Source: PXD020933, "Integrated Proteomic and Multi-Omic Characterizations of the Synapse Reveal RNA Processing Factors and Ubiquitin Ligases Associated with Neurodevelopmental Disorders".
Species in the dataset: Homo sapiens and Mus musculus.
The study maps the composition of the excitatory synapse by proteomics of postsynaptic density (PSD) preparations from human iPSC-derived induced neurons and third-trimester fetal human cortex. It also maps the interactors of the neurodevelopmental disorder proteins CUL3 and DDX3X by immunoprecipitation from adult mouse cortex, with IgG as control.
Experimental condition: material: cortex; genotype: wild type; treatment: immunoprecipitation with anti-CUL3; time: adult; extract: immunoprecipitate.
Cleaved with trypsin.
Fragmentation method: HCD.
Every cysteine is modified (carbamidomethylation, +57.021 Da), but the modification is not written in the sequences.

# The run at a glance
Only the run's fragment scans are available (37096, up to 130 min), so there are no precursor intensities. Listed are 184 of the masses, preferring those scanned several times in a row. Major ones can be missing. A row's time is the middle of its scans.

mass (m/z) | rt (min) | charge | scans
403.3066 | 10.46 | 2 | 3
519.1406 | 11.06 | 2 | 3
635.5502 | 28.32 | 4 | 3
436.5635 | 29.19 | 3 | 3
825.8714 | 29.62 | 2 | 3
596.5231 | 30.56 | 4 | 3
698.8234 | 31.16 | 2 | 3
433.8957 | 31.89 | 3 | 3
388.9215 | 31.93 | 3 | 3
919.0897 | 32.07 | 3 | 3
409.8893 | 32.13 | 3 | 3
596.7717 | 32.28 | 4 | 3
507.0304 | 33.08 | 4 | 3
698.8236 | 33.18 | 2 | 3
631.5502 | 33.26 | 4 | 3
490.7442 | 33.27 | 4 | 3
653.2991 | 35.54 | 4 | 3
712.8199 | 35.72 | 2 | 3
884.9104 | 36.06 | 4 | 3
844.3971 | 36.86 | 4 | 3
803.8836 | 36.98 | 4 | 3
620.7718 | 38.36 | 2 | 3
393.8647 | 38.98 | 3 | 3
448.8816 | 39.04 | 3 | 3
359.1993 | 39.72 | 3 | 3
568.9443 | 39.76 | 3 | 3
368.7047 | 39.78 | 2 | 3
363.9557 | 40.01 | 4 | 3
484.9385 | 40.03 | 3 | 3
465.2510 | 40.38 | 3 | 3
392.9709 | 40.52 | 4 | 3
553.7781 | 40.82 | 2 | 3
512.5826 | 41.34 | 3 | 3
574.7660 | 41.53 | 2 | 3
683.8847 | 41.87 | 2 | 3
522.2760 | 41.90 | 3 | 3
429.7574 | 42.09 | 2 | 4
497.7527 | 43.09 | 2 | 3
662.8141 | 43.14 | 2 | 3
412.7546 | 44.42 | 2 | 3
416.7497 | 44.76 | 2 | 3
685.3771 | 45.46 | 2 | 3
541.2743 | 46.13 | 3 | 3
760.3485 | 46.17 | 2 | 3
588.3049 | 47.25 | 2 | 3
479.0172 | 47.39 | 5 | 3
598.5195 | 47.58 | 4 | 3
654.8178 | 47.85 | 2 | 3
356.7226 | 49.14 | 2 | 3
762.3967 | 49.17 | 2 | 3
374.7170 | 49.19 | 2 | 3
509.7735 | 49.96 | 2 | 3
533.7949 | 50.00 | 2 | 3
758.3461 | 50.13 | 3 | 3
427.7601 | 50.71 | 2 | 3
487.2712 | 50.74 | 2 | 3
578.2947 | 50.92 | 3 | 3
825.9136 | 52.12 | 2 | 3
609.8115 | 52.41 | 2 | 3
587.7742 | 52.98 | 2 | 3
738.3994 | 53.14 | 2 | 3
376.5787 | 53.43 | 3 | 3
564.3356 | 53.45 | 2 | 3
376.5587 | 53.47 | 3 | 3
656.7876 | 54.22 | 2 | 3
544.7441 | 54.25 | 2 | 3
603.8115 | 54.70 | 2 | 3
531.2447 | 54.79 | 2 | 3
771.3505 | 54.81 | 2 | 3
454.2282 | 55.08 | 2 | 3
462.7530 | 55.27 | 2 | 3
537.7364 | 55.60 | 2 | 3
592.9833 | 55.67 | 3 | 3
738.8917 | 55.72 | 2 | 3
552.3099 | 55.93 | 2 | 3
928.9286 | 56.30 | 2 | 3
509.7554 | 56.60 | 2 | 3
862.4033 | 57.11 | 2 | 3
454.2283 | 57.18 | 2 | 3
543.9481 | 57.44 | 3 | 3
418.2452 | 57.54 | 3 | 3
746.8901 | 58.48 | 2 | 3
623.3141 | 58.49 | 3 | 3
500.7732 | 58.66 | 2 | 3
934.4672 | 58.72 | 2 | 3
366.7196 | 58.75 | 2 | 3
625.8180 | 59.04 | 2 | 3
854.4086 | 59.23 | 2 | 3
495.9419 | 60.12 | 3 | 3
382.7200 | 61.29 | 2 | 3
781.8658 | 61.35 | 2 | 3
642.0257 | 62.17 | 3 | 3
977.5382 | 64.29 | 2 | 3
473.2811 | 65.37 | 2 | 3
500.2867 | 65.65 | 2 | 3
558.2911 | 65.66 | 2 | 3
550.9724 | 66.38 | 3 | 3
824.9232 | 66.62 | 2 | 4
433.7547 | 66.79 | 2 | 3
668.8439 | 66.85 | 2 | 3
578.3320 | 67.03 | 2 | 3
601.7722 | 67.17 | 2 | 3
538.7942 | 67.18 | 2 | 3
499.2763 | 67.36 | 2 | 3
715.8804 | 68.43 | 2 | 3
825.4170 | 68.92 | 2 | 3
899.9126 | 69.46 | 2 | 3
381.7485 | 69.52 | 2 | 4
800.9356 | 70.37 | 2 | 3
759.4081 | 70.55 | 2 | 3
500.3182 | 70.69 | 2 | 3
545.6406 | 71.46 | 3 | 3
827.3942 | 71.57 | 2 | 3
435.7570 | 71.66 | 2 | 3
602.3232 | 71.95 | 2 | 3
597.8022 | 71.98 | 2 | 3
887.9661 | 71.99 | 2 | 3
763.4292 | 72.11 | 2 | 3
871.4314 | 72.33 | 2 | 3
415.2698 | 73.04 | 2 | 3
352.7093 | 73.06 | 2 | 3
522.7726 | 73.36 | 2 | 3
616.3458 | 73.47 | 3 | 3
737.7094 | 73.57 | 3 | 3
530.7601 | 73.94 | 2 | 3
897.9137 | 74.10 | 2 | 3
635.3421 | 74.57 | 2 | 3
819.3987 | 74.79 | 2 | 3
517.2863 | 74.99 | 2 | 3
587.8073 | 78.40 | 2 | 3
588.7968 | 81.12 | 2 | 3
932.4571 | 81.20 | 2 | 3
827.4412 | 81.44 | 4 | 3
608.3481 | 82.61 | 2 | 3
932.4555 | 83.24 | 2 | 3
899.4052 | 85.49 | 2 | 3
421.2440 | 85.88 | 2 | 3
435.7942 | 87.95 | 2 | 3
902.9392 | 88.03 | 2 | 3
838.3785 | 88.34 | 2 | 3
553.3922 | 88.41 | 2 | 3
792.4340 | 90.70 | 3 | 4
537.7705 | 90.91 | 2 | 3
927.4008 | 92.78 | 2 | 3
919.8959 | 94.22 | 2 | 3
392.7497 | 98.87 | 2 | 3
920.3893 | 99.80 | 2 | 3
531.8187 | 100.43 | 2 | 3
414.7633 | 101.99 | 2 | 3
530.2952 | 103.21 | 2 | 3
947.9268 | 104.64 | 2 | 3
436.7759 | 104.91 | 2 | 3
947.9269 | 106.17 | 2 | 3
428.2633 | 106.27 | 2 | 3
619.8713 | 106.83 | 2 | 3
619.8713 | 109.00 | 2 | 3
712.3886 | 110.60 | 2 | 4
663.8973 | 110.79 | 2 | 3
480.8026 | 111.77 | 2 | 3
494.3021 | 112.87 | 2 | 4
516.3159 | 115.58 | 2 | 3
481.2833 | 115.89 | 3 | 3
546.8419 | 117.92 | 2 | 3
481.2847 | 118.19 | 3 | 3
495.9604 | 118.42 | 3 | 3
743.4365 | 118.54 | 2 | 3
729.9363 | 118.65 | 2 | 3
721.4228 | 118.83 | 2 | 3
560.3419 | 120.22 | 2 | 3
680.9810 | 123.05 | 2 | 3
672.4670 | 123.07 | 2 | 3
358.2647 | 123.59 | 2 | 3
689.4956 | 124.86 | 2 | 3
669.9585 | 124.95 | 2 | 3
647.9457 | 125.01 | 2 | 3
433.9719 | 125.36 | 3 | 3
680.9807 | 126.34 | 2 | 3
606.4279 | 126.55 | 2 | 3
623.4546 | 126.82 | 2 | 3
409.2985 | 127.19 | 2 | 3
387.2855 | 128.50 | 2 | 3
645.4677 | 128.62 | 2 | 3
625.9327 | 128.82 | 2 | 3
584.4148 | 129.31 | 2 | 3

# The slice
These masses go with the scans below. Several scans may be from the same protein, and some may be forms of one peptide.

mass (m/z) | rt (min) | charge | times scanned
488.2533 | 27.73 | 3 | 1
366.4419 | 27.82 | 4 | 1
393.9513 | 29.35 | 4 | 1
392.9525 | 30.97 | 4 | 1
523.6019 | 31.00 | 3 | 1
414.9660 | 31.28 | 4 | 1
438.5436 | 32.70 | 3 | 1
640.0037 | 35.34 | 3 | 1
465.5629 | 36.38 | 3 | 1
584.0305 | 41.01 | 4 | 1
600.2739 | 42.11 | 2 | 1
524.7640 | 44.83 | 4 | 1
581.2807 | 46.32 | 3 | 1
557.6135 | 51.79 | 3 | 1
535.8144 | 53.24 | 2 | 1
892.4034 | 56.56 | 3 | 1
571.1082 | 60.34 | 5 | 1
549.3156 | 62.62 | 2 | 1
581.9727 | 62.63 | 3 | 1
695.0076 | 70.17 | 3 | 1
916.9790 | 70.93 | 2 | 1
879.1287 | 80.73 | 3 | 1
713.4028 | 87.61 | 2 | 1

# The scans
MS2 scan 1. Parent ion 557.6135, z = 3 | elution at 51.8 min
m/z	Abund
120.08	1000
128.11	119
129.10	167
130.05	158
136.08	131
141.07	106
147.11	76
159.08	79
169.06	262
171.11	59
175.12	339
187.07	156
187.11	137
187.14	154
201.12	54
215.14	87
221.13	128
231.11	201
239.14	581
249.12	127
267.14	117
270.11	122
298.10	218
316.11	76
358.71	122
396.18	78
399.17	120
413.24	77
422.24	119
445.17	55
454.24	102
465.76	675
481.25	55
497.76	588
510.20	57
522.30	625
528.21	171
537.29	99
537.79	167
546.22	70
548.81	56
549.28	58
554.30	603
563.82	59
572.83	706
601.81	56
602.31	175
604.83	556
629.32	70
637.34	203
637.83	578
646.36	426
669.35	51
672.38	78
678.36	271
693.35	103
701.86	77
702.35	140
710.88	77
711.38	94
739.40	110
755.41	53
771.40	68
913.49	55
Putative peptide: EGEFTLSAM[+15.9949]TSGIRR
P(correct): 99%
Runners-up: nothing close
Ion assignments: 120.08 Imm-F, 572.83 y11-64^2, 465.76 y9-64^2, 522.30 y10-64^2, 554.30 y10^2, 497.76 y9^2, 604.83 y11^2, 646.36 y12-64^2, 175.12 y1, 678.36 y12^2, 169.06 b2-18, 298.10 b3-18, 187.07 b2, 422.24 y8-64^2, 739.40 y14-64^2, 454.24 y8^2, 159.08 a2, 672.38 y6-17, 316.11 b3, 546.22 b5-18, 771.40 y14^2, 445.17 b4-18, 669.35 y12-18^2

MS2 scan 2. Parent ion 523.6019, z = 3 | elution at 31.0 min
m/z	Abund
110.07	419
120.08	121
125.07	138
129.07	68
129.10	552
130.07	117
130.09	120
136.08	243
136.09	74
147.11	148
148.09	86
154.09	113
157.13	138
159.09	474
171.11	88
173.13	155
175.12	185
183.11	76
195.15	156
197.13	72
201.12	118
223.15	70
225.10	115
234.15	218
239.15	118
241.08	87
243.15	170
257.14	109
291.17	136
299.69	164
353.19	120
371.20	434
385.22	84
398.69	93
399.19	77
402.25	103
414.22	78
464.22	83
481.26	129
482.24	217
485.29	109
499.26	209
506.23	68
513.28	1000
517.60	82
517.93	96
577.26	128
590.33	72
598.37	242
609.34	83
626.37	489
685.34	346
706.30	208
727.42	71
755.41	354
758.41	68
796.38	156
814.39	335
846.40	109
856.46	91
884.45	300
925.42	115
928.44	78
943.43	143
Putative peptide: VREQLEEWQHSK
P(correct): 99%
Runners-up: nothing close
Ion assignments: 513.28 b4, 129.10 y1-18, 626.37 b5, 159.09 Imm-W, 371.20 y3, 110.07 Imm-H, 755.41 b6, 685.34 y5, 814.39 y6, 884.45 b7, 598.37 a5, 234.15 y2, 482.24 y4-17, 499.26 y4, 796.38 y6-18, 147.11 y1, 943.43 y7, 481.26 y4-18, 353.19 y3-18, 130.09 y1-17, 239.15 b2-17, 225.10 internal-HS, 925.42 y7-18, 257.14 b4^2, 517.93 precursor-18^3 isotope, 398.69 y6-18^2, 856.46 a7, 385.22 b3, 609.34 b5-17, 517.60 precursor-18^3, 399.19 y6-17^2

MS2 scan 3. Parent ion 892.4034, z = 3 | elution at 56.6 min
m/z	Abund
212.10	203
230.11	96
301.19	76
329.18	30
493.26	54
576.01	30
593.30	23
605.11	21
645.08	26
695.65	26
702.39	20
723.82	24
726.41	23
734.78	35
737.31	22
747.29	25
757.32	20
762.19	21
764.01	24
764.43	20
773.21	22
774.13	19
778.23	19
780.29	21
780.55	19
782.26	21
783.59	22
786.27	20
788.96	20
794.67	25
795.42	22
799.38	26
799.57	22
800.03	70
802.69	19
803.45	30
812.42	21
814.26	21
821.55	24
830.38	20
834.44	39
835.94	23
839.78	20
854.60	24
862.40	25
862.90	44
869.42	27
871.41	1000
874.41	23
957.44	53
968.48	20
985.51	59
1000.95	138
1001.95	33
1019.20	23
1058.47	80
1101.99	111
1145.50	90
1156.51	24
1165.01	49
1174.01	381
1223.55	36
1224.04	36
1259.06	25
Putative peptide: ASAVGSSDSGDPGCLEAEPGELERER
P(correct): 90%
Runners-up: nothing close
Ion assignments: 871.41 y15^2, 1174.01 y22^2, 212.10 b3-18, 1000.95 y18^2, 1101.99 y20^2, 230.11 b3, 1145.50 y21^2, 1058.47 y19^2, 301.19 a4, 985.51 y8, 493.26 y8^2, 957.44 y17^2, 1165.01 y22-18^2, 862.90 y15-17^2, 1223.55 y23^2, 329.18 b4, 1259.06 y24^2, 862.40 y15-18^2, 593.30 y10^2, 968.48 y8-17, 702.39 y5

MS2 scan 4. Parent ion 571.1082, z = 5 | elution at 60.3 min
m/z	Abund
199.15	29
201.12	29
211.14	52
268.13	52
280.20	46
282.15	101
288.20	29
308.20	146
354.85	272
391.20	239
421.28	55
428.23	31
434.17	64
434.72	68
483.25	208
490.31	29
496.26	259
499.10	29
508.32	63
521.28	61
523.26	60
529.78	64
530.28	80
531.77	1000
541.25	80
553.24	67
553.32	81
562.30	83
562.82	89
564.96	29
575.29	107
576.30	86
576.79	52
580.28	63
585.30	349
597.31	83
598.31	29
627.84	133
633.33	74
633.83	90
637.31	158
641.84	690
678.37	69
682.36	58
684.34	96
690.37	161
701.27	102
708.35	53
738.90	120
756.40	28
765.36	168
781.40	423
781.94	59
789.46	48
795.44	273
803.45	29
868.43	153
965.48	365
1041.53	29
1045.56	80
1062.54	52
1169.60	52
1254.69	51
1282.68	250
Putative peptide: AKQDLRAEEQLPPLLSPPSPSTPHSR
P(correct): 99%
Runners-up: nothing close
Ion assignments: 531.77 y10^2, 641.84 b11^2, 781.40 y7, 965.48 y9, 585.30 b10^2, 795.44 b14^2, 354.85 y10^3, 496.26 y4, 1282.68 b11, 391.20 y7^2, 483.25 y9^2, 690.37 b12^2, 868.43 y8, 308.20 internal-LPP, 738.90 b13^2, 575.29 y11^2, 282.15 internal-SPP, 684.34 y6, 633.83 b11-17^2 isotope, 576.30 b10-18^2, 597.31 y5, 633.33 b11-17^2, 434.72 y8^2, 508.32 internal-PPLLS, 580.28 y5-17, 521.28 b9^2, 523.26 y10-17^2, 421.28 internal-LPPL, 1169.60 b10, 211.14 internal-LP, 1062.54 y10, 1254.69 a11, 428.23 b11^3, 1041.53 b9, 201.12 internal-LS

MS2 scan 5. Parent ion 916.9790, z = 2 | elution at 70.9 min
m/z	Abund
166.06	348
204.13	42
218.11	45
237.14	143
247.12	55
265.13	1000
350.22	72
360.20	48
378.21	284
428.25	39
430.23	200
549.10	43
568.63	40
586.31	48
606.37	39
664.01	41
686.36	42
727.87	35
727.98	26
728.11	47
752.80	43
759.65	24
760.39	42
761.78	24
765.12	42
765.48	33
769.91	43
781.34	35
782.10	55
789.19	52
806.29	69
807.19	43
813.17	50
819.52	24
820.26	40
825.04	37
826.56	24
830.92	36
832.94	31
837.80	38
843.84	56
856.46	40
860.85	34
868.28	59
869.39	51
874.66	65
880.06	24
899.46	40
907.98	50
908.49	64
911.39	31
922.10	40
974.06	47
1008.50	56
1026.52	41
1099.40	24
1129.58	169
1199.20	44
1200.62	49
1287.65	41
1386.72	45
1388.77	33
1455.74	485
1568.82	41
Putative peptide: [+27.9949]-HVLPASAPDVTSSLPEGK
P(correct): 40%
Runners-up: nothing close
Ion assignments: 265.13 b2, 1455.74 y15, 166.06 b1, 378.21 b3, 430.23 y4, 1129.58 y11, 237.14 a2, 350.22 a3, 247.12 b2-18, 1200.62 y12, 360.20 b3-18, 204.13 y2, 686.36 b7-18, 1287.65 y13, 1568.82 y16

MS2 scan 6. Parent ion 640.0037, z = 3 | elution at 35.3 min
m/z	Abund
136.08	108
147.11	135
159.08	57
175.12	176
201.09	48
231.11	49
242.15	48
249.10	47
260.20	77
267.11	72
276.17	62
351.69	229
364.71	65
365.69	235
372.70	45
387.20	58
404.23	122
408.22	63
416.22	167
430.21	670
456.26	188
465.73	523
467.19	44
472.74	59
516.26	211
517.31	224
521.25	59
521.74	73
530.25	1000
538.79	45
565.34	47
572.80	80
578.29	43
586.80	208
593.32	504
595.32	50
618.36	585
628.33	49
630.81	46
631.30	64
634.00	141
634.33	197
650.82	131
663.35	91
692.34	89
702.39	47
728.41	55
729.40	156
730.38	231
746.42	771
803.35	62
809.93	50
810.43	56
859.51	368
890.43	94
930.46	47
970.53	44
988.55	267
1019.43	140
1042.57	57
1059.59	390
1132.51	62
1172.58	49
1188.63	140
Putative peptide: DAIRHHEAEIQTLQTR
P(correct): 99%
Runners-up: nothing close
Ion assignments: 530.25 b9^2, 746.42 y6, 430.21 b7^2, 618.36 y5, 465.73 b8^2, 593.32 b5, 1059.59 y9, 988.55 y8, 365.69 b6^2, 730.38 b6, 517.31 y4, 586.80 b10^2, 634.33 precursor-17^3, 456.26 b4, 175.12 y1, 729.40 y6-17, 634.00 precursor-18^3, 1188.63 y10, 650.82 b11^2, 404.23 y3, 663.35 y11^2, 692.34 b12-18^2, 521.74 b9-17^2, 267.11 internal-HE, 364.71 y6-18^2, 276.17 y2, 521.25 b9-18^2, 387.20 y3-17, 159.08 a2, 810.43 y13^2 isotope, 728.41 y6-18, 809.93 y13^2, 1172.58 b10, 242.15 internal-IQ, 201.09 internal-EA, 249.10 internal-HE-18, 930.46 b8, 467.19 internal-HEAE, 970.53 y8-18

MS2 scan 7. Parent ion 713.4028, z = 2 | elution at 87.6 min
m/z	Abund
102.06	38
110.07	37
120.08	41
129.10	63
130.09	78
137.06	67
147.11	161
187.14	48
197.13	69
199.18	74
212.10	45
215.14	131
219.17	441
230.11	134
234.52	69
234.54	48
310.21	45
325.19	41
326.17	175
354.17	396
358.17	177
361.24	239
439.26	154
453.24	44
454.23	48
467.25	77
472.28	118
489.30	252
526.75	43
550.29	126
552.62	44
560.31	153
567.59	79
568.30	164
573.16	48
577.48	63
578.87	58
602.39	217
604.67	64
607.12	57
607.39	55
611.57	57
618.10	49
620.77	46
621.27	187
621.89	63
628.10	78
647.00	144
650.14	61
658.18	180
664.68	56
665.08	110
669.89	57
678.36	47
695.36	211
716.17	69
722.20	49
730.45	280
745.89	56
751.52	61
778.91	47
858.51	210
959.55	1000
Putative peptide: [-17.0265]-QELITQQIQTLK
P(correct): 99%
Runners-up: nothing close
Ion assignments: 959.55 y8, 354.17 b3, 730.45 y6, 489.30 y4, 361.24 y3, 602.39 y5, 858.51 y7, 358.17 internal-TQQ, 326.17 a3, 568.30 b5, 147.11 y1, 439.26 a4, 230.11 internal-TQ, 215.14 internal-IT, 550.29 b5-18, 472.28 y4-17, 130.09 y1-17, 467.25 b4, 197.13 internal-IT-18, 129.10 y1-18, 187.14 internal-IT-28, 212.10 internal-TQ-18, 102.06 Imm-E

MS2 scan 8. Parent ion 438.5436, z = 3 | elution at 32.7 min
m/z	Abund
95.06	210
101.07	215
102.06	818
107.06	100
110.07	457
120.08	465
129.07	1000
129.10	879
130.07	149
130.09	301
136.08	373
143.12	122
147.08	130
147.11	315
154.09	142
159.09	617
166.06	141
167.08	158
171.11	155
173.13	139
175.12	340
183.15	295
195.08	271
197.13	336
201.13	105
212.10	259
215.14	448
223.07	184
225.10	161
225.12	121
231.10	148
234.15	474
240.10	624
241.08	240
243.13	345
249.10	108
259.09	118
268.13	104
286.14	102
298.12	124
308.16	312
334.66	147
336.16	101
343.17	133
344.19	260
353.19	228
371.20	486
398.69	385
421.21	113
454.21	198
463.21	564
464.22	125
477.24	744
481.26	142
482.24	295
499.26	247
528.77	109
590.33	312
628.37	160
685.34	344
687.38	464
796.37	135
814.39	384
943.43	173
Compared with scan 2, this peptide measures about 255.17 Da lighter. Recurring here: scan 2's y1, y2, y3, y4, y5 and y6.
Putative peptide: EQLEEWQHSK
P(correct): 99%
Runners-up: nothing close
Ion assignments: 129.10 y1-18, 102.06 a1, 240.10 b2-18, 159.09 Imm-W, 463.21 y7-18^2, 371.20 y3, 234.15 y2, 110.07 Imm-H, 215.14 internal-LE-28, 398.69 y6-18^2, 814.39 y6, 243.13 internal-LE, 685.34 y5, 147.11 y1, 130.09 y1-17, 482.24 y4-17, 499.26 y4, 241.08 b2-17, 353.19 y3-18, 101.07 Imm-Q, 225.10 internal-HS, 231.10 internal-EE-28, 334.66 y5-17^2, 481.26 y4-18, 796.37 y6-18, 343.17 y5^2, 225.12 internal-LE-18, 259.09 internal-EE, 528.77 y8^2

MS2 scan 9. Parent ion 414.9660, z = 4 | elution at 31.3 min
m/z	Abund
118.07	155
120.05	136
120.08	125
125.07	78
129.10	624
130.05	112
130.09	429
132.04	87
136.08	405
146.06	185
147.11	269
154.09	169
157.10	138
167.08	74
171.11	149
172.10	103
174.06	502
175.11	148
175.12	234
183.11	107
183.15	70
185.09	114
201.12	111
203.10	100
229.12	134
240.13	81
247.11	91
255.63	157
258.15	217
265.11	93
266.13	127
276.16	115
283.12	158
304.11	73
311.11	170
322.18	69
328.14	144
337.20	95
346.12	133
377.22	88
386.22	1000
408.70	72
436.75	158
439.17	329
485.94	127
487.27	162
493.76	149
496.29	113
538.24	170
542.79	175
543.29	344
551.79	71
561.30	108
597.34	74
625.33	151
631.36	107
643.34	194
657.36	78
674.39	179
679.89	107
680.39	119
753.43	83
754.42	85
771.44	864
Putative peptide: W[+3.9949]HQVETTPLREEK
P(correct): 90%
Runners-up: nothing close
Ion assignments: 386.22 y6^2, 771.44 y6, 129.10 y1-18, 130.09 y1-17, 543.29 y4-18, 439.17 b3-17, 147.11 y1, 258.15 y2-18, 674.39 y5, 542.79 y9-18^2, 538.24 b4-17, 487.27 y8^2, 436.75 y7^2, 625.33 internal-PLREE, 328.14 b2, 229.12 internal-VE, 266.13 internal-HQ, 276.16 y2, 496.29 internal-PLRE, 201.12 internal-VE-28, 561.30 y4, 203.10 y3^2, 377.22 y6-18^2, 754.42 y6-17, 753.43 y6-18, 657.36 y5-17, 551.79 y9^2

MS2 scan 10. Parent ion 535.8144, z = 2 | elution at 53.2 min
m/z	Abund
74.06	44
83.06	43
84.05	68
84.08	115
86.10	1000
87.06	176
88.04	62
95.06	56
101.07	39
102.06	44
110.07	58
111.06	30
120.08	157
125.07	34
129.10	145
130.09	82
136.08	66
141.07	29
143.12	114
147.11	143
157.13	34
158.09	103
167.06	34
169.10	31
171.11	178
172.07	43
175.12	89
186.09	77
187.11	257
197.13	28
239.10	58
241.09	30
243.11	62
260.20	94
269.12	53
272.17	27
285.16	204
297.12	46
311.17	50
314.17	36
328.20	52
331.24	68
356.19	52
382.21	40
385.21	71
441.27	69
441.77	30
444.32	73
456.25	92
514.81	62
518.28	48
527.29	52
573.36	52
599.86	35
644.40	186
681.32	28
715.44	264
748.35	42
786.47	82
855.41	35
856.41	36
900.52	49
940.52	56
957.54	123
Putative peptide: LGNAAAELAIK
P(correct): 99%
Runners-up: nothing close
Ion assignments: 86.10 Imm-L/I, 715.44 y7, 285.16 b3, 644.40 y6, 171.11 b2, 87.06 Imm-N, 129.10 y1-18, 147.11 y1, 957.54 y10, 84.08 Imm-K-17, 143.12 a2, 158.09 internal-NA-28, 260.20 y2, 130.09 y1-17, 786.47 y8, 186.09 internal-NA, 444.32 y4, 385.21 internal-AAEL, 84.05 Imm-E-18, 331.24 y3, 243.11 internal-GNA, 940.52 y10-17, 328.20 a4, 356.19 b4, 573.36 y5, 900.52 y9, 102.06 Imm-E, 172.07 internal-GN, 314.17 internal-AEL

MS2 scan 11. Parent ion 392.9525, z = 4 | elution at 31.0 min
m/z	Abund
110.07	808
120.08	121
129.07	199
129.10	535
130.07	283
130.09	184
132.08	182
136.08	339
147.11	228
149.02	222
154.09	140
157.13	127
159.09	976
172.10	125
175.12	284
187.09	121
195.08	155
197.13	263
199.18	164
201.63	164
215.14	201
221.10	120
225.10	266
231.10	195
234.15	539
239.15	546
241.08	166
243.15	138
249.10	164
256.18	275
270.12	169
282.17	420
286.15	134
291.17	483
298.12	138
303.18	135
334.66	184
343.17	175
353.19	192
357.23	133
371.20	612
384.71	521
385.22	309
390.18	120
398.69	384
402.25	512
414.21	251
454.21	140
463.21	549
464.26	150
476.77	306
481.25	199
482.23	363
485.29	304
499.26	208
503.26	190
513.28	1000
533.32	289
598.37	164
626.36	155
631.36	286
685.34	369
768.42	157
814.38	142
Same neutral mass as scan 2, at another charge and at about the same time. Recurring here: that scan's b3, b4, b5, y1, y2, y3, y5 and y6.
Putative peptide: VREQLEEWQHSK
P(correct): 99%
Runners-up: nothing close
Ion assignments: 513.28 b4, 159.09 Imm-W, 110.07 Imm-H, 371.20 y3, 463.21 y7-18^2, 239.15 b2-17, 234.15 y2, 129.10 y1-18, 398.69 y6-18^2, 685.34 y5, 482.23 y4-17, 385.22 b3, 485.29 a4, 256.18 b2, 225.10 internal-HS, 414.21 internal-REQ, 147.11 y1, 481.25 y4-18, 353.19 y3-18, 130.09 y1-17, 334.66 y5-17^2, 343.17 y5^2, 598.37 a5, 626.36 b5, 814.38 y6, 286.15 internal-RE, 357.23 a3

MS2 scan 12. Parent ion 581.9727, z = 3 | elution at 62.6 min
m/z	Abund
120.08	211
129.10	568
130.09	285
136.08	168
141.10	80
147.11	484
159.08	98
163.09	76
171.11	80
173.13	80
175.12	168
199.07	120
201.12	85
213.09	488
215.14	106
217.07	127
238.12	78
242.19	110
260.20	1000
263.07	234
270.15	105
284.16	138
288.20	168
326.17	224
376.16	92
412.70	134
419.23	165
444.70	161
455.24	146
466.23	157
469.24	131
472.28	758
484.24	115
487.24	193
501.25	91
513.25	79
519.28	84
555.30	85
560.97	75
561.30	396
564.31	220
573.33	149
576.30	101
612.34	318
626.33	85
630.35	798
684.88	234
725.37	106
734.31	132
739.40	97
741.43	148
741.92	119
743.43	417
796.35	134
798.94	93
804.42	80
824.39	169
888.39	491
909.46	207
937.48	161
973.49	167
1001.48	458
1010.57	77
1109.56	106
Putative peptide: M[+15.9949]DIDRSPGLLGTPDLK
P(correct): 99%
Runners-up: nothing close
Ion assignments: 260.20 y2, 630.35 y6, 472.28 y4, 129.10 y1-18, 888.39 b8, 213.09 internal-PD, 147.11 y1, 1001.48 b9, 743.43 y7, 612.34 y6-18, 130.09 y1-17, 263.07 b2, 684.88 y13^2, 326.17 internal-PDL, 824.39 b8-64, 973.49 a9, 937.48 b9-64, 444.70 b8^2, 573.33 y5, 734.31 b6, 199.07 b2-64, 242.19 y2-18, 576.30 precursor-17^3, 159.08 internal-GT, 798.94 y15^2, 376.16 b3, 171.11 internal-GL

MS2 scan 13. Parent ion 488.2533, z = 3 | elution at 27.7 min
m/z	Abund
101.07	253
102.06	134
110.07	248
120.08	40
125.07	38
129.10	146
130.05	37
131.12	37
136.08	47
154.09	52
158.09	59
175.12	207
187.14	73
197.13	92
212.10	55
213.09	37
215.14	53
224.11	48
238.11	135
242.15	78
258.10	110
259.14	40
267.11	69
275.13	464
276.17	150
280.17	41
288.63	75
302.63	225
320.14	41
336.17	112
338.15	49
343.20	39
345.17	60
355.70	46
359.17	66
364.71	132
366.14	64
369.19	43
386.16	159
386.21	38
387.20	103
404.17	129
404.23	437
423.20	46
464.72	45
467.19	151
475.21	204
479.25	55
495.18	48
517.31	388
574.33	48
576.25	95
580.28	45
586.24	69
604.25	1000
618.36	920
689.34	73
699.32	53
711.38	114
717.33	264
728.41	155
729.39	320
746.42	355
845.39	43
Relative to scan 6, this peptide measures about 455.25 Da lighter. The peaks in common include scan 6's y1, y2, y3, y4, y5 and y6. Moved by the same mass, divided by the ion's charge: that scan's b6 to 275.13 (b2 here), b8 to 475.21 (b4 here), b8^2 to 238.11 (b4^2 here), b9^2 to 302.63 (b5^2 here), b10 to 717.33 (b6 here).
Putative peptide: HHEAEIQTLQTR
P(correct): 99%
Runners-up: nothing close
Ion assignments: 604.25 b5, 618.36 y5, 275.13 b2, 404.23 y3, 517.31 y4, 746.42 y6, 729.39 y6-17, 717.33 b6, 101.07 Imm-Q, 110.07 Imm-H, 302.63 b5^2, 175.12 y1, 475.21 b4, 386.16 b3-18, 728.41 y6-18, 467.19 internal-HEAE, 276.17 y2, 238.11 b4^2, 102.06 Imm-E, 364.71 y6-18^2, 404.17 b3, 387.20 y3-17, 576.25 a5, 197.13 internal-TL-18, 242.15 internal-IQ, 187.14 internal-TL-28, 689.34 a6, 586.24 b5-18, 267.11 internal-HE, 359.17 b6^2, 158.09 y1-17, 215.14 internal-TL, 699.32 b6-18, 338.15 internal-HEA, 423.20 b7^2, 464.72 b8-18^2, 845.39 b7, 320.14 internal-HEA-18, 259.14 y2-17, 343.20 internal-IQT, 386.21 y3-18

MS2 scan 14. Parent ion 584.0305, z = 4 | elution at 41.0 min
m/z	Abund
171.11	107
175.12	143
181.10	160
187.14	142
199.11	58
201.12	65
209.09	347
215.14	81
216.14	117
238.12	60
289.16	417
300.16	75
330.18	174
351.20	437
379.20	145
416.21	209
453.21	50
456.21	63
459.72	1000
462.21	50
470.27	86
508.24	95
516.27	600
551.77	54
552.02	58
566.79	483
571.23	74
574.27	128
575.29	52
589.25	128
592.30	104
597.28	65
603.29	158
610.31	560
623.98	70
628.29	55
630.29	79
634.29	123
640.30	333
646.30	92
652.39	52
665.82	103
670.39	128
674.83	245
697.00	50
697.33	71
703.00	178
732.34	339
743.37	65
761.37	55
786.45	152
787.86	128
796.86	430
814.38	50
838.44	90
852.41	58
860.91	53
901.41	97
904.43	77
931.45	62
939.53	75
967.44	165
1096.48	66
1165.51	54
Putative peptide: EPGLESKEDESTISGDRVDGGR
P(correct): 99%
Runners-up: nothing close
Ion assignments: 459.72 y9^2, 516.27 y10^2, 610.31 y12^2, 566.79 y11^2, 796.86 y15^2, 289.16 y3, 209.09 b2-18, 732.34 y14^2, 674.83 y13^2, 416.21 y8^2, 703.00 y20^3, 330.18 y6^2, 967.44 b9-18, 603.29 y17^3, 379.20 b4-18, 175.12 y1, 187.14 internal-TI-28, 574.27 y16^3, 787.86 y15-18^2, 216.14 internal-SK, 171.11 internal-GL, 665.82 y13-18^2, 901.41 y9-17, 508.24 b5-18, 646.30 y18^3, 215.14 internal-TI, 904.43 y17^2, 300.16 internal-GLE, 1096.48 b10-18, 201.12 internal-IS, 552.02 y21^4 isotope, 852.41 b8-18, 199.11 a2, 551.77 y21^4, 860.91 y16^2, 814.38 y8-17

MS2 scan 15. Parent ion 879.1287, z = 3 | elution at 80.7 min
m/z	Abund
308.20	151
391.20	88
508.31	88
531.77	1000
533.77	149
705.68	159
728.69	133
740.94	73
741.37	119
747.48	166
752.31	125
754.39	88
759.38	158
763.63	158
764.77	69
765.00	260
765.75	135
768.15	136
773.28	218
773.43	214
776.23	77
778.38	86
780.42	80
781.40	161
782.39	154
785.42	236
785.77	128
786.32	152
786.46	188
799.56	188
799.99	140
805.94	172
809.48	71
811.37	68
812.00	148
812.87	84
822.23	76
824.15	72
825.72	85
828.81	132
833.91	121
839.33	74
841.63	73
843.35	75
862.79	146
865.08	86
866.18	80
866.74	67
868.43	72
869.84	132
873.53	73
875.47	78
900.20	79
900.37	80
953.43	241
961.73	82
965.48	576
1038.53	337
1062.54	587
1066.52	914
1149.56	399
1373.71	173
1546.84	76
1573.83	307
Against scan 4, the neutral mass is about 216.14 Da lighter. Recurring here: scan 4's y7, y7^2, y8, y9, y10 and y10^2. Shifted by that mass, divided by the ion's charge: that scan's b11 to 1066.52 (b9 here), b11^2 to 533.77 (b9^2 here).
Putative peptide: [-17.0265]-QDLRAEEQLPPLLSPPSPSTPHSR
P(correct): 90%
Runners-up: nothing close
Ion assignments: 531.77 y10^2, 1066.52 b9, 1062.54 y10, 965.48 y9, 1149.56 y11, 1038.53 a9, 1573.83 b14, 953.43 b8, 785.42 y15^2, 1373.71 b12, 781.40 y7, 308.20 internal-LPP, 533.77 b9^2, 391.20 y7^2, 508.31 internal-PPLLS, 875.47 b16-18^2, 868.43 y8

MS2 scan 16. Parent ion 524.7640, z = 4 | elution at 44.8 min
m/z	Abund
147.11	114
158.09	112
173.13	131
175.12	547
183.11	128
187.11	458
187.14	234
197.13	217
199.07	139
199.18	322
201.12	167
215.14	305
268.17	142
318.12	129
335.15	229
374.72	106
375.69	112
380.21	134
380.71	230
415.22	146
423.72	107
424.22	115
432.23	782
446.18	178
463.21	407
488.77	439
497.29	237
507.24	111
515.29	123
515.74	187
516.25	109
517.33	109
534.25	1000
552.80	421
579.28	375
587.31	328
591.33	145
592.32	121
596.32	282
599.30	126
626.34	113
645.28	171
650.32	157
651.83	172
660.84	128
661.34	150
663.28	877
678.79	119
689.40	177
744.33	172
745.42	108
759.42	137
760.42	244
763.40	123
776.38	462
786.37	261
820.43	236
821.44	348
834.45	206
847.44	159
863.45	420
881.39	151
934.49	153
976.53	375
Putative peptide: LHRVNQDLQSELEAQCR
P(correct): 99%
Runners-up: nothing close
Ion assignments: 534.25 y4, 663.28 y5, 432.23 b7^2, 175.12 y1, 776.38 y6, 488.77 b8^2, 552.80 b9^2, 863.45 b7, 463.21 y3, 976.53 b8, 587.31 b10-18^2, 596.32 b10^2, 335.15 y2, 446.18 y3-17, 651.83 b11-18^2, 645.28 y5-18, 661.34 b11^2 isotope, 318.12 y2-17, 660.84 b11^2, 424.22 b7-17^2 isotope, 158.09 y1-17, 423.72 b7-17^2, 374.72 b6^2

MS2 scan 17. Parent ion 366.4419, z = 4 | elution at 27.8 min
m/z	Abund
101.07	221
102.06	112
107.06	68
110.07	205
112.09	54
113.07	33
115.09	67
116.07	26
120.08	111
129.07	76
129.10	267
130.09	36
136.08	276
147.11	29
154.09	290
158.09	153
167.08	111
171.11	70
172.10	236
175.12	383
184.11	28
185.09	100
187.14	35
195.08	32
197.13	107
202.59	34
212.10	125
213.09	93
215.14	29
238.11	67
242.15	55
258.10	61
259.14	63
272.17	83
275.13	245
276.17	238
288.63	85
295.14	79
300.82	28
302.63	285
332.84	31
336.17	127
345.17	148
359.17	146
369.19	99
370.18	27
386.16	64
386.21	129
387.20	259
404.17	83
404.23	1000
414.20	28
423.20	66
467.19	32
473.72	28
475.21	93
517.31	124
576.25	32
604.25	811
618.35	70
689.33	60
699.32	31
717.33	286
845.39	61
The same neutral mass as scan 13, in a different charge state and at about the same time. Shared peaks include scan 13's b6^2, b7, b7^2, y1, y2, y3, y4 and y5.
Putative peptide: HHEAEIQTLQTR
P(correct): 99%
Runners-up: nothing close
Ion assignments: 404.23 y3, 604.25 b5, 175.12 y1, 717.33 b6, 302.63 b5^2, 387.20 y3-17, 275.13 b2, 276.17 y2, 101.07 Imm-Q, 110.07 Imm-H, 158.09 y1-17, 359.17 b6^2, 386.21 y3-18, 517.31 y4, 102.06 Imm-E, 197.13 internal-TL-18, 475.21 b4, 404.17 b3, 618.35 y5, 238.11 b4^2, 423.20 b7^2, 386.16 b3-18, 259.14 y2-17, 845.39 b7, 242.15 internal-IQ, 112.09 Imm-R-17, 187.14 internal-TL-28, 202.59 b3^2, 467.19 internal-HEAE, 576.25 a5, 699.32 b6-18, 215.14 internal-TL, 473.72 b8^2, 414.20 b7-18^2

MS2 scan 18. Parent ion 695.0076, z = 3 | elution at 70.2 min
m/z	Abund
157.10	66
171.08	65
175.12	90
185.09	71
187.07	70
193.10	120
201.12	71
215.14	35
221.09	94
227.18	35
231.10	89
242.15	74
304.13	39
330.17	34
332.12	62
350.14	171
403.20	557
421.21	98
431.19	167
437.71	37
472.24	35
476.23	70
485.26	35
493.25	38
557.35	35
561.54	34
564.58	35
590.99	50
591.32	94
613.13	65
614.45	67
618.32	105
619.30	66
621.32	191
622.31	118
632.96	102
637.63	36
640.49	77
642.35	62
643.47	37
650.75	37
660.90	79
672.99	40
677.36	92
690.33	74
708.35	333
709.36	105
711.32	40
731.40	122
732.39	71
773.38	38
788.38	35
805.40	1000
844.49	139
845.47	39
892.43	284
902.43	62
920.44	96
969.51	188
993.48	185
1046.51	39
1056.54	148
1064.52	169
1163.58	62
Putative peptide: EGYVLQTEVATSPSGAW[+3.9949]QR
P(correct): 90%
Runners-up: nothing close
Ion assignments: 805.40 y7, 403.20 y7^2, 708.35 y6, 892.43 y8, 621.32 y5, 993.48 y9, 350.14 b3, 1064.52 y10, 431.19 b4-18, 193.10 internal-GY-28, 920.44 b8, 221.09 internal-GY, 175.12 y1, 231.10 internal-TE, 242.15 internal-LQ, 185.09 internal-SP, 187.07 b2, 476.23 y3-17, 157.10 internal-SP-28, 332.12 b3-18, 1163.58 y11, 902.43 b8-18, 1046.51 y10-18, 493.25 y3, 773.38 b7-18, 437.71 y8-18^2, 472.24 internal-LQTE, 788.38 y7-17, 330.17 internal-TEV

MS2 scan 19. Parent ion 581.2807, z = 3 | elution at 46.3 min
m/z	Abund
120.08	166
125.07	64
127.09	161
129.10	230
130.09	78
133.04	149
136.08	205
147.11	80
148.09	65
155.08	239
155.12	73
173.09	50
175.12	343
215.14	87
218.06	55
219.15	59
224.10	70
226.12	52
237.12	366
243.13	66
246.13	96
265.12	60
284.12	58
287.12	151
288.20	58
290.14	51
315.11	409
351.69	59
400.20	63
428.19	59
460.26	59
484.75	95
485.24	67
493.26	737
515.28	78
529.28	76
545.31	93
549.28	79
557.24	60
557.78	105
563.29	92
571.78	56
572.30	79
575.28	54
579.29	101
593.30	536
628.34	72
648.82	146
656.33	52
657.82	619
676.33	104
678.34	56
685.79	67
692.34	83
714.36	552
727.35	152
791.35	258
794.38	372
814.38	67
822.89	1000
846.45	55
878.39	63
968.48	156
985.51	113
Relative to scan 3, this peptide measures about 933.37 Da lighter. Shared peaks include scan 3's y8, y8^2 and y10^2.
Putative peptide: PGCLEAEPGELERER
P(correct): 99%
Runners-up: nothing close
Ion assignments: 822.89 y14^2, 493.26 y8^2, 657.82 y11^2, 714.36 y12^2, 593.30 y10^2, 315.11 b3, 794.38 y13^2, 175.12 y1, 155.08 b2, 127.09 a2, 968.48 y8-17, 287.12 a3, 133.04 Imm-C(cam), 648.82 y11-18^2, 985.51 y8, 557.78 y9^2, 484.75 y8-17^2, 215.14 internal-LE-28, 814.38 y14-17^2, 243.13 internal-LE, 400.20 a4, 557.24 b5, 351.69 y5^2, 428.19 b4, 460.26 y3, 284.12 internal-EPG, 218.06 internal-GC, 575.28 precursor-18^3

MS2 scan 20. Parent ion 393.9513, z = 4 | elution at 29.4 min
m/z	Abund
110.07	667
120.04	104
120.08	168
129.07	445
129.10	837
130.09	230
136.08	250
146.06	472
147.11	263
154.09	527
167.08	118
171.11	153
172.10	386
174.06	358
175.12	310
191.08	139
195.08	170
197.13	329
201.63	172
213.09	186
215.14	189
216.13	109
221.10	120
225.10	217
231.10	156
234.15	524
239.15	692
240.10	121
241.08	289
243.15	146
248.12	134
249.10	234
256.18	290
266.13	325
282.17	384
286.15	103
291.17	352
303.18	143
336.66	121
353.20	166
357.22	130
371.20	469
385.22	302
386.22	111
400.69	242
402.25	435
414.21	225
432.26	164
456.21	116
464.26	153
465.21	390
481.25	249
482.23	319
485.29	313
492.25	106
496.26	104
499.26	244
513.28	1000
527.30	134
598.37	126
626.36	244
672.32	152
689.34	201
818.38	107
Compared with scan 2, this peptide measures about 3.99 Da heavier. Recurring here: scan 2's b3, b4, b5, y1, y2, y3 and y4. Shifted by that mass: scan 2's y5 to 689.34, y6 to 818.38.
Putative peptide: VREQLEEW[+3.9949]QHSK
P(correct): 90%
Runners-up: nothing close
Ion assignments: 513.28 b4, 129.10 y1-18, 239.15 b2-17, 110.07 Imm-H, 234.15 y2, 371.20 y3, 465.21 y7-18^2, 266.13 internal-QH, 485.29 a4, 385.22 b3, 256.18 b2, 147.11 y1, 481.25 y4-18, 626.36 b5, 499.26 y4, 400.69 y6-18^2, 130.09 y1-17, 414.21 internal-REQ, 225.10 internal-HS, 689.34 y5, 353.20 y3-18, 672.32 y5-17, 527.30 internal-REQL, 357.22 a3, 598.37 a5, 336.66 y5-17^2, 216.13 y2-18, 818.38 y6, 496.26 b4-17, 286.15 internal-RE

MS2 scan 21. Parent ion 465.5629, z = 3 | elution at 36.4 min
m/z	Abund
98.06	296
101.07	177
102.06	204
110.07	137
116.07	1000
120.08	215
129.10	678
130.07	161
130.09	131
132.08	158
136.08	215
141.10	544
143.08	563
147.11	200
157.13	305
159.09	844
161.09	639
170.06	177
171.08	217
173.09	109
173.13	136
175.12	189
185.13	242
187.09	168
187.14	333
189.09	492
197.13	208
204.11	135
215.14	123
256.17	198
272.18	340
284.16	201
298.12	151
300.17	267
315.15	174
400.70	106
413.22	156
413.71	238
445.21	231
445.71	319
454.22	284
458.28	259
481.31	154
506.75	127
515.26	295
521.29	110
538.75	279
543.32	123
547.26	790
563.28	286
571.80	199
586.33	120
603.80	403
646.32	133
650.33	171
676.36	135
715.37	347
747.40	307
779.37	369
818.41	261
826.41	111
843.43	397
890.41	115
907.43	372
Putative peptide: STLWQEEM[+15.9949]RAK
P(correct): 99%
Runners-up: nothing close
Ion assignments: 159.09 Imm-W, 547.26 y8^2, 129.10 y1-18, 161.09 a2, 189.09 b2, 603.80 y9^2, 843.43 y7-64, 907.43 y7, 779.37 y6, 715.37 y6-64, 445.71 y7-17^2, 515.26 y8-64^2, 454.22 y7^2, 538.75 y8-17^2, 445.21 y7-18^2, 171.08 b2-18, 102.06 Imm-E, 284.16 b3-18, 147.11 y1, 571.80 y9-64^2, 101.07 Imm-Q, 650.33 y5, 130.09 y1-17, 586.33 y5-64, 890.41 y7-17
Likely also present: LAAISEATR (2+), giving 175.12 y1, 185.13 b2, 256.17 b3, 563.28 y5, 676.36 y6, 747.40 y7

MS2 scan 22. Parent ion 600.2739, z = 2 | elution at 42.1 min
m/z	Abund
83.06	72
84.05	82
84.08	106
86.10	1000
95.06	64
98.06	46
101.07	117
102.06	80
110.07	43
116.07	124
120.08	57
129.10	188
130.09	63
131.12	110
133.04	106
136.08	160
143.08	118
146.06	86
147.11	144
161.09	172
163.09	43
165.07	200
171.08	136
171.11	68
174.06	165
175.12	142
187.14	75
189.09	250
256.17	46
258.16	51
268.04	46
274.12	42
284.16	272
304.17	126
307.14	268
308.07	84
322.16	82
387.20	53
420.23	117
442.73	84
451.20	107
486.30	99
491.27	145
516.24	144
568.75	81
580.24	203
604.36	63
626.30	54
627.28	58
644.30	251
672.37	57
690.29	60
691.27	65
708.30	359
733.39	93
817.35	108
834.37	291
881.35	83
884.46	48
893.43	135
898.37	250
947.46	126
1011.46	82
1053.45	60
Putative peptide: STLW[+3.9949]QEEM[+15.9949]R
P(correct): 90%
Runners-up: nothing close
Ion assignments: 86.10 Imm-L/I, 708.30 y5, 834.37 y6-64, 284.16 b3-18, 644.30 y5-64, 898.37 y6, 189.09 b2, 580.24 y4, 161.09 a2, 516.24 y4-64, 175.12 y1, 171.08 b2-18, 947.46 y7-64, 101.07 Imm-Q, 451.20 y3, 881.35 y6-17, 1011.46 y7, 84.05 Imm-E-18, 322.16 y2, 102.06 Imm-E, 691.27 y5-17, 690.29 y5-18, 387.20 y3-64, 258.16 y2-64

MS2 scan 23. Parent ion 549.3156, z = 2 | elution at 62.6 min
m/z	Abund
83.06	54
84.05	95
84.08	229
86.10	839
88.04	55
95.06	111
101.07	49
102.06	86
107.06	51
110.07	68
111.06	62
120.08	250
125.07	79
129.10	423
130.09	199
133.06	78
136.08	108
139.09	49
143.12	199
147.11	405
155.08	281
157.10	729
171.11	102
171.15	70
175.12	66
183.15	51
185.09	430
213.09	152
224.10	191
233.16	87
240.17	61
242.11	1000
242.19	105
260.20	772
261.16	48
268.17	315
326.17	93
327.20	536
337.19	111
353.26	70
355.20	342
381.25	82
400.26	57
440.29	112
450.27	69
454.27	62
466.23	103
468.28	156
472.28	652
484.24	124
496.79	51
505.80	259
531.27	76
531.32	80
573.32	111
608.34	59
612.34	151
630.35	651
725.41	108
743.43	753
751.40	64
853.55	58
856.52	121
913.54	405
Compared with scan 12, this peptide measures about 646.28 Da lighter. The peaks in common include scan 12's y1, y2, y4, y5, y6 and y7. Moved by the same mass: scan 12's b8 to 242.11 (b3 here), b9 to 355.20 (b4 here).
Putative peptide: SPGLLGTPDLK
P(correct): 99%
Runners-up: nothing close
Ion assignments: 242.11 b3, 86.10 Imm-L/I, 260.20 y2, 743.43 y7, 157.10 a2, 472.28 y4, 630.35 y6, 327.20 a4, 185.09 b2, 129.10 y1-18, 147.11 y1, 913.54 y9, 355.20 b4, 268.17 internal-PGL, 155.08 internal-PG, 505.80 y10^2, 84.08 Imm-K-17, 130.09 y1-17, 143.12 internal-GL-28, 224.10 b3-18, 468.28 b5, 213.09 internal-PD, 612.34 y6-18, 856.52 y8, 440.29 a5, 337.19 b4-18, 573.32 y5, 242.19 y2-18, 171.11 internal-GL, 326.17 internal-PDL, 381.25 internal-PGLL, 450.27 b5-18, 454.27 y4-18, 608.34 b7-18, 88.04 Imm-D, 496.79 y10-18^2

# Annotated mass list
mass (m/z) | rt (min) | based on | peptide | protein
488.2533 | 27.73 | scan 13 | HHEAEIQTLQTR | Mprip
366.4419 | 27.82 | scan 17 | HHEAEIQTLQTR | Mprip
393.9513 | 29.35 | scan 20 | VREQLEEW[+3.9949]QHSK | Mprip
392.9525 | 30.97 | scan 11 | VREQLEEWQHSK | Mprip
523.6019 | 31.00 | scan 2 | VREQLEEWQHSK | Mprip
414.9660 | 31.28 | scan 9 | W[+3.9949]HQVETTPLREEK | Mprip
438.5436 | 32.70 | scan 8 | EQLEEWQHSK | Mprip
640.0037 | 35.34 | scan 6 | DAIRHHEAEIQTLQTR | Mprip
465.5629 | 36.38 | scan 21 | STLWQEEM[+15.9949]RAK | Mprip
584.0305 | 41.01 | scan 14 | EPGLESKEDESTISGDRVDGGR | Mprip
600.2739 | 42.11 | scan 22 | STLW[+3.9949]QEEM[+15.9949]R | Mprip
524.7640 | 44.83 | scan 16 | LHRVNQDLQSELEAQCR | Mprip
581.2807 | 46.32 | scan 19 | PGCLEAEPGELERER | Mprip
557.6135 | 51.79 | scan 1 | EGEFTLSAM[+15.9949]TSGIRR | Mprip
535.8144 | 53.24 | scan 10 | LGNAAAELAIK | Mprip
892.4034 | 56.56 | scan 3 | ASAVGSSDSGDPGCLEAEPGELERER | Mprip
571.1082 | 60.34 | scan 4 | AKQDLRAEEQLPPLLSPPSPSTPHSR | Mprip
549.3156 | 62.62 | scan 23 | SPGLLGTPDLK | Mprip
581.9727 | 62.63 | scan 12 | M[+15.9949]DIDRSPGLLGTPDLK | Mprip
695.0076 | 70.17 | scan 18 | EGYVLQTEVATSPSGAW[+3.9949]QR | Mprip
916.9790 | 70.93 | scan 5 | [+27.9949]-HVLPASAPDVTSSLPEGK (only a guess) | Mprip, if the peptide is right
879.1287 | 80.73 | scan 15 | [-17.0265]-QDLRAEEQLPPLLSPPSPSTPHSR | Mprip
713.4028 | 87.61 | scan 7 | [-17.0265]-QELITQQIQTLK | Mprip

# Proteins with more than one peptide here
- Scans 1, 2, 3, 4, 6, 7, 8, 9, 10, 11, 12, 13, 14, 15, 16, 17, 18, 19, 20, 21, 22 and 23: 19 peptides of Myosin phosphatase Rho-interacting protein (Mprip, Q5SWZ5). These scans cover residues 202-212, 239-260, 274-299, 421-435, 522-547, 576-591, 603-615, 679-714, 716-727, 735-761 and 779-790 of its 2269 residues. Scan 5 may belong here too.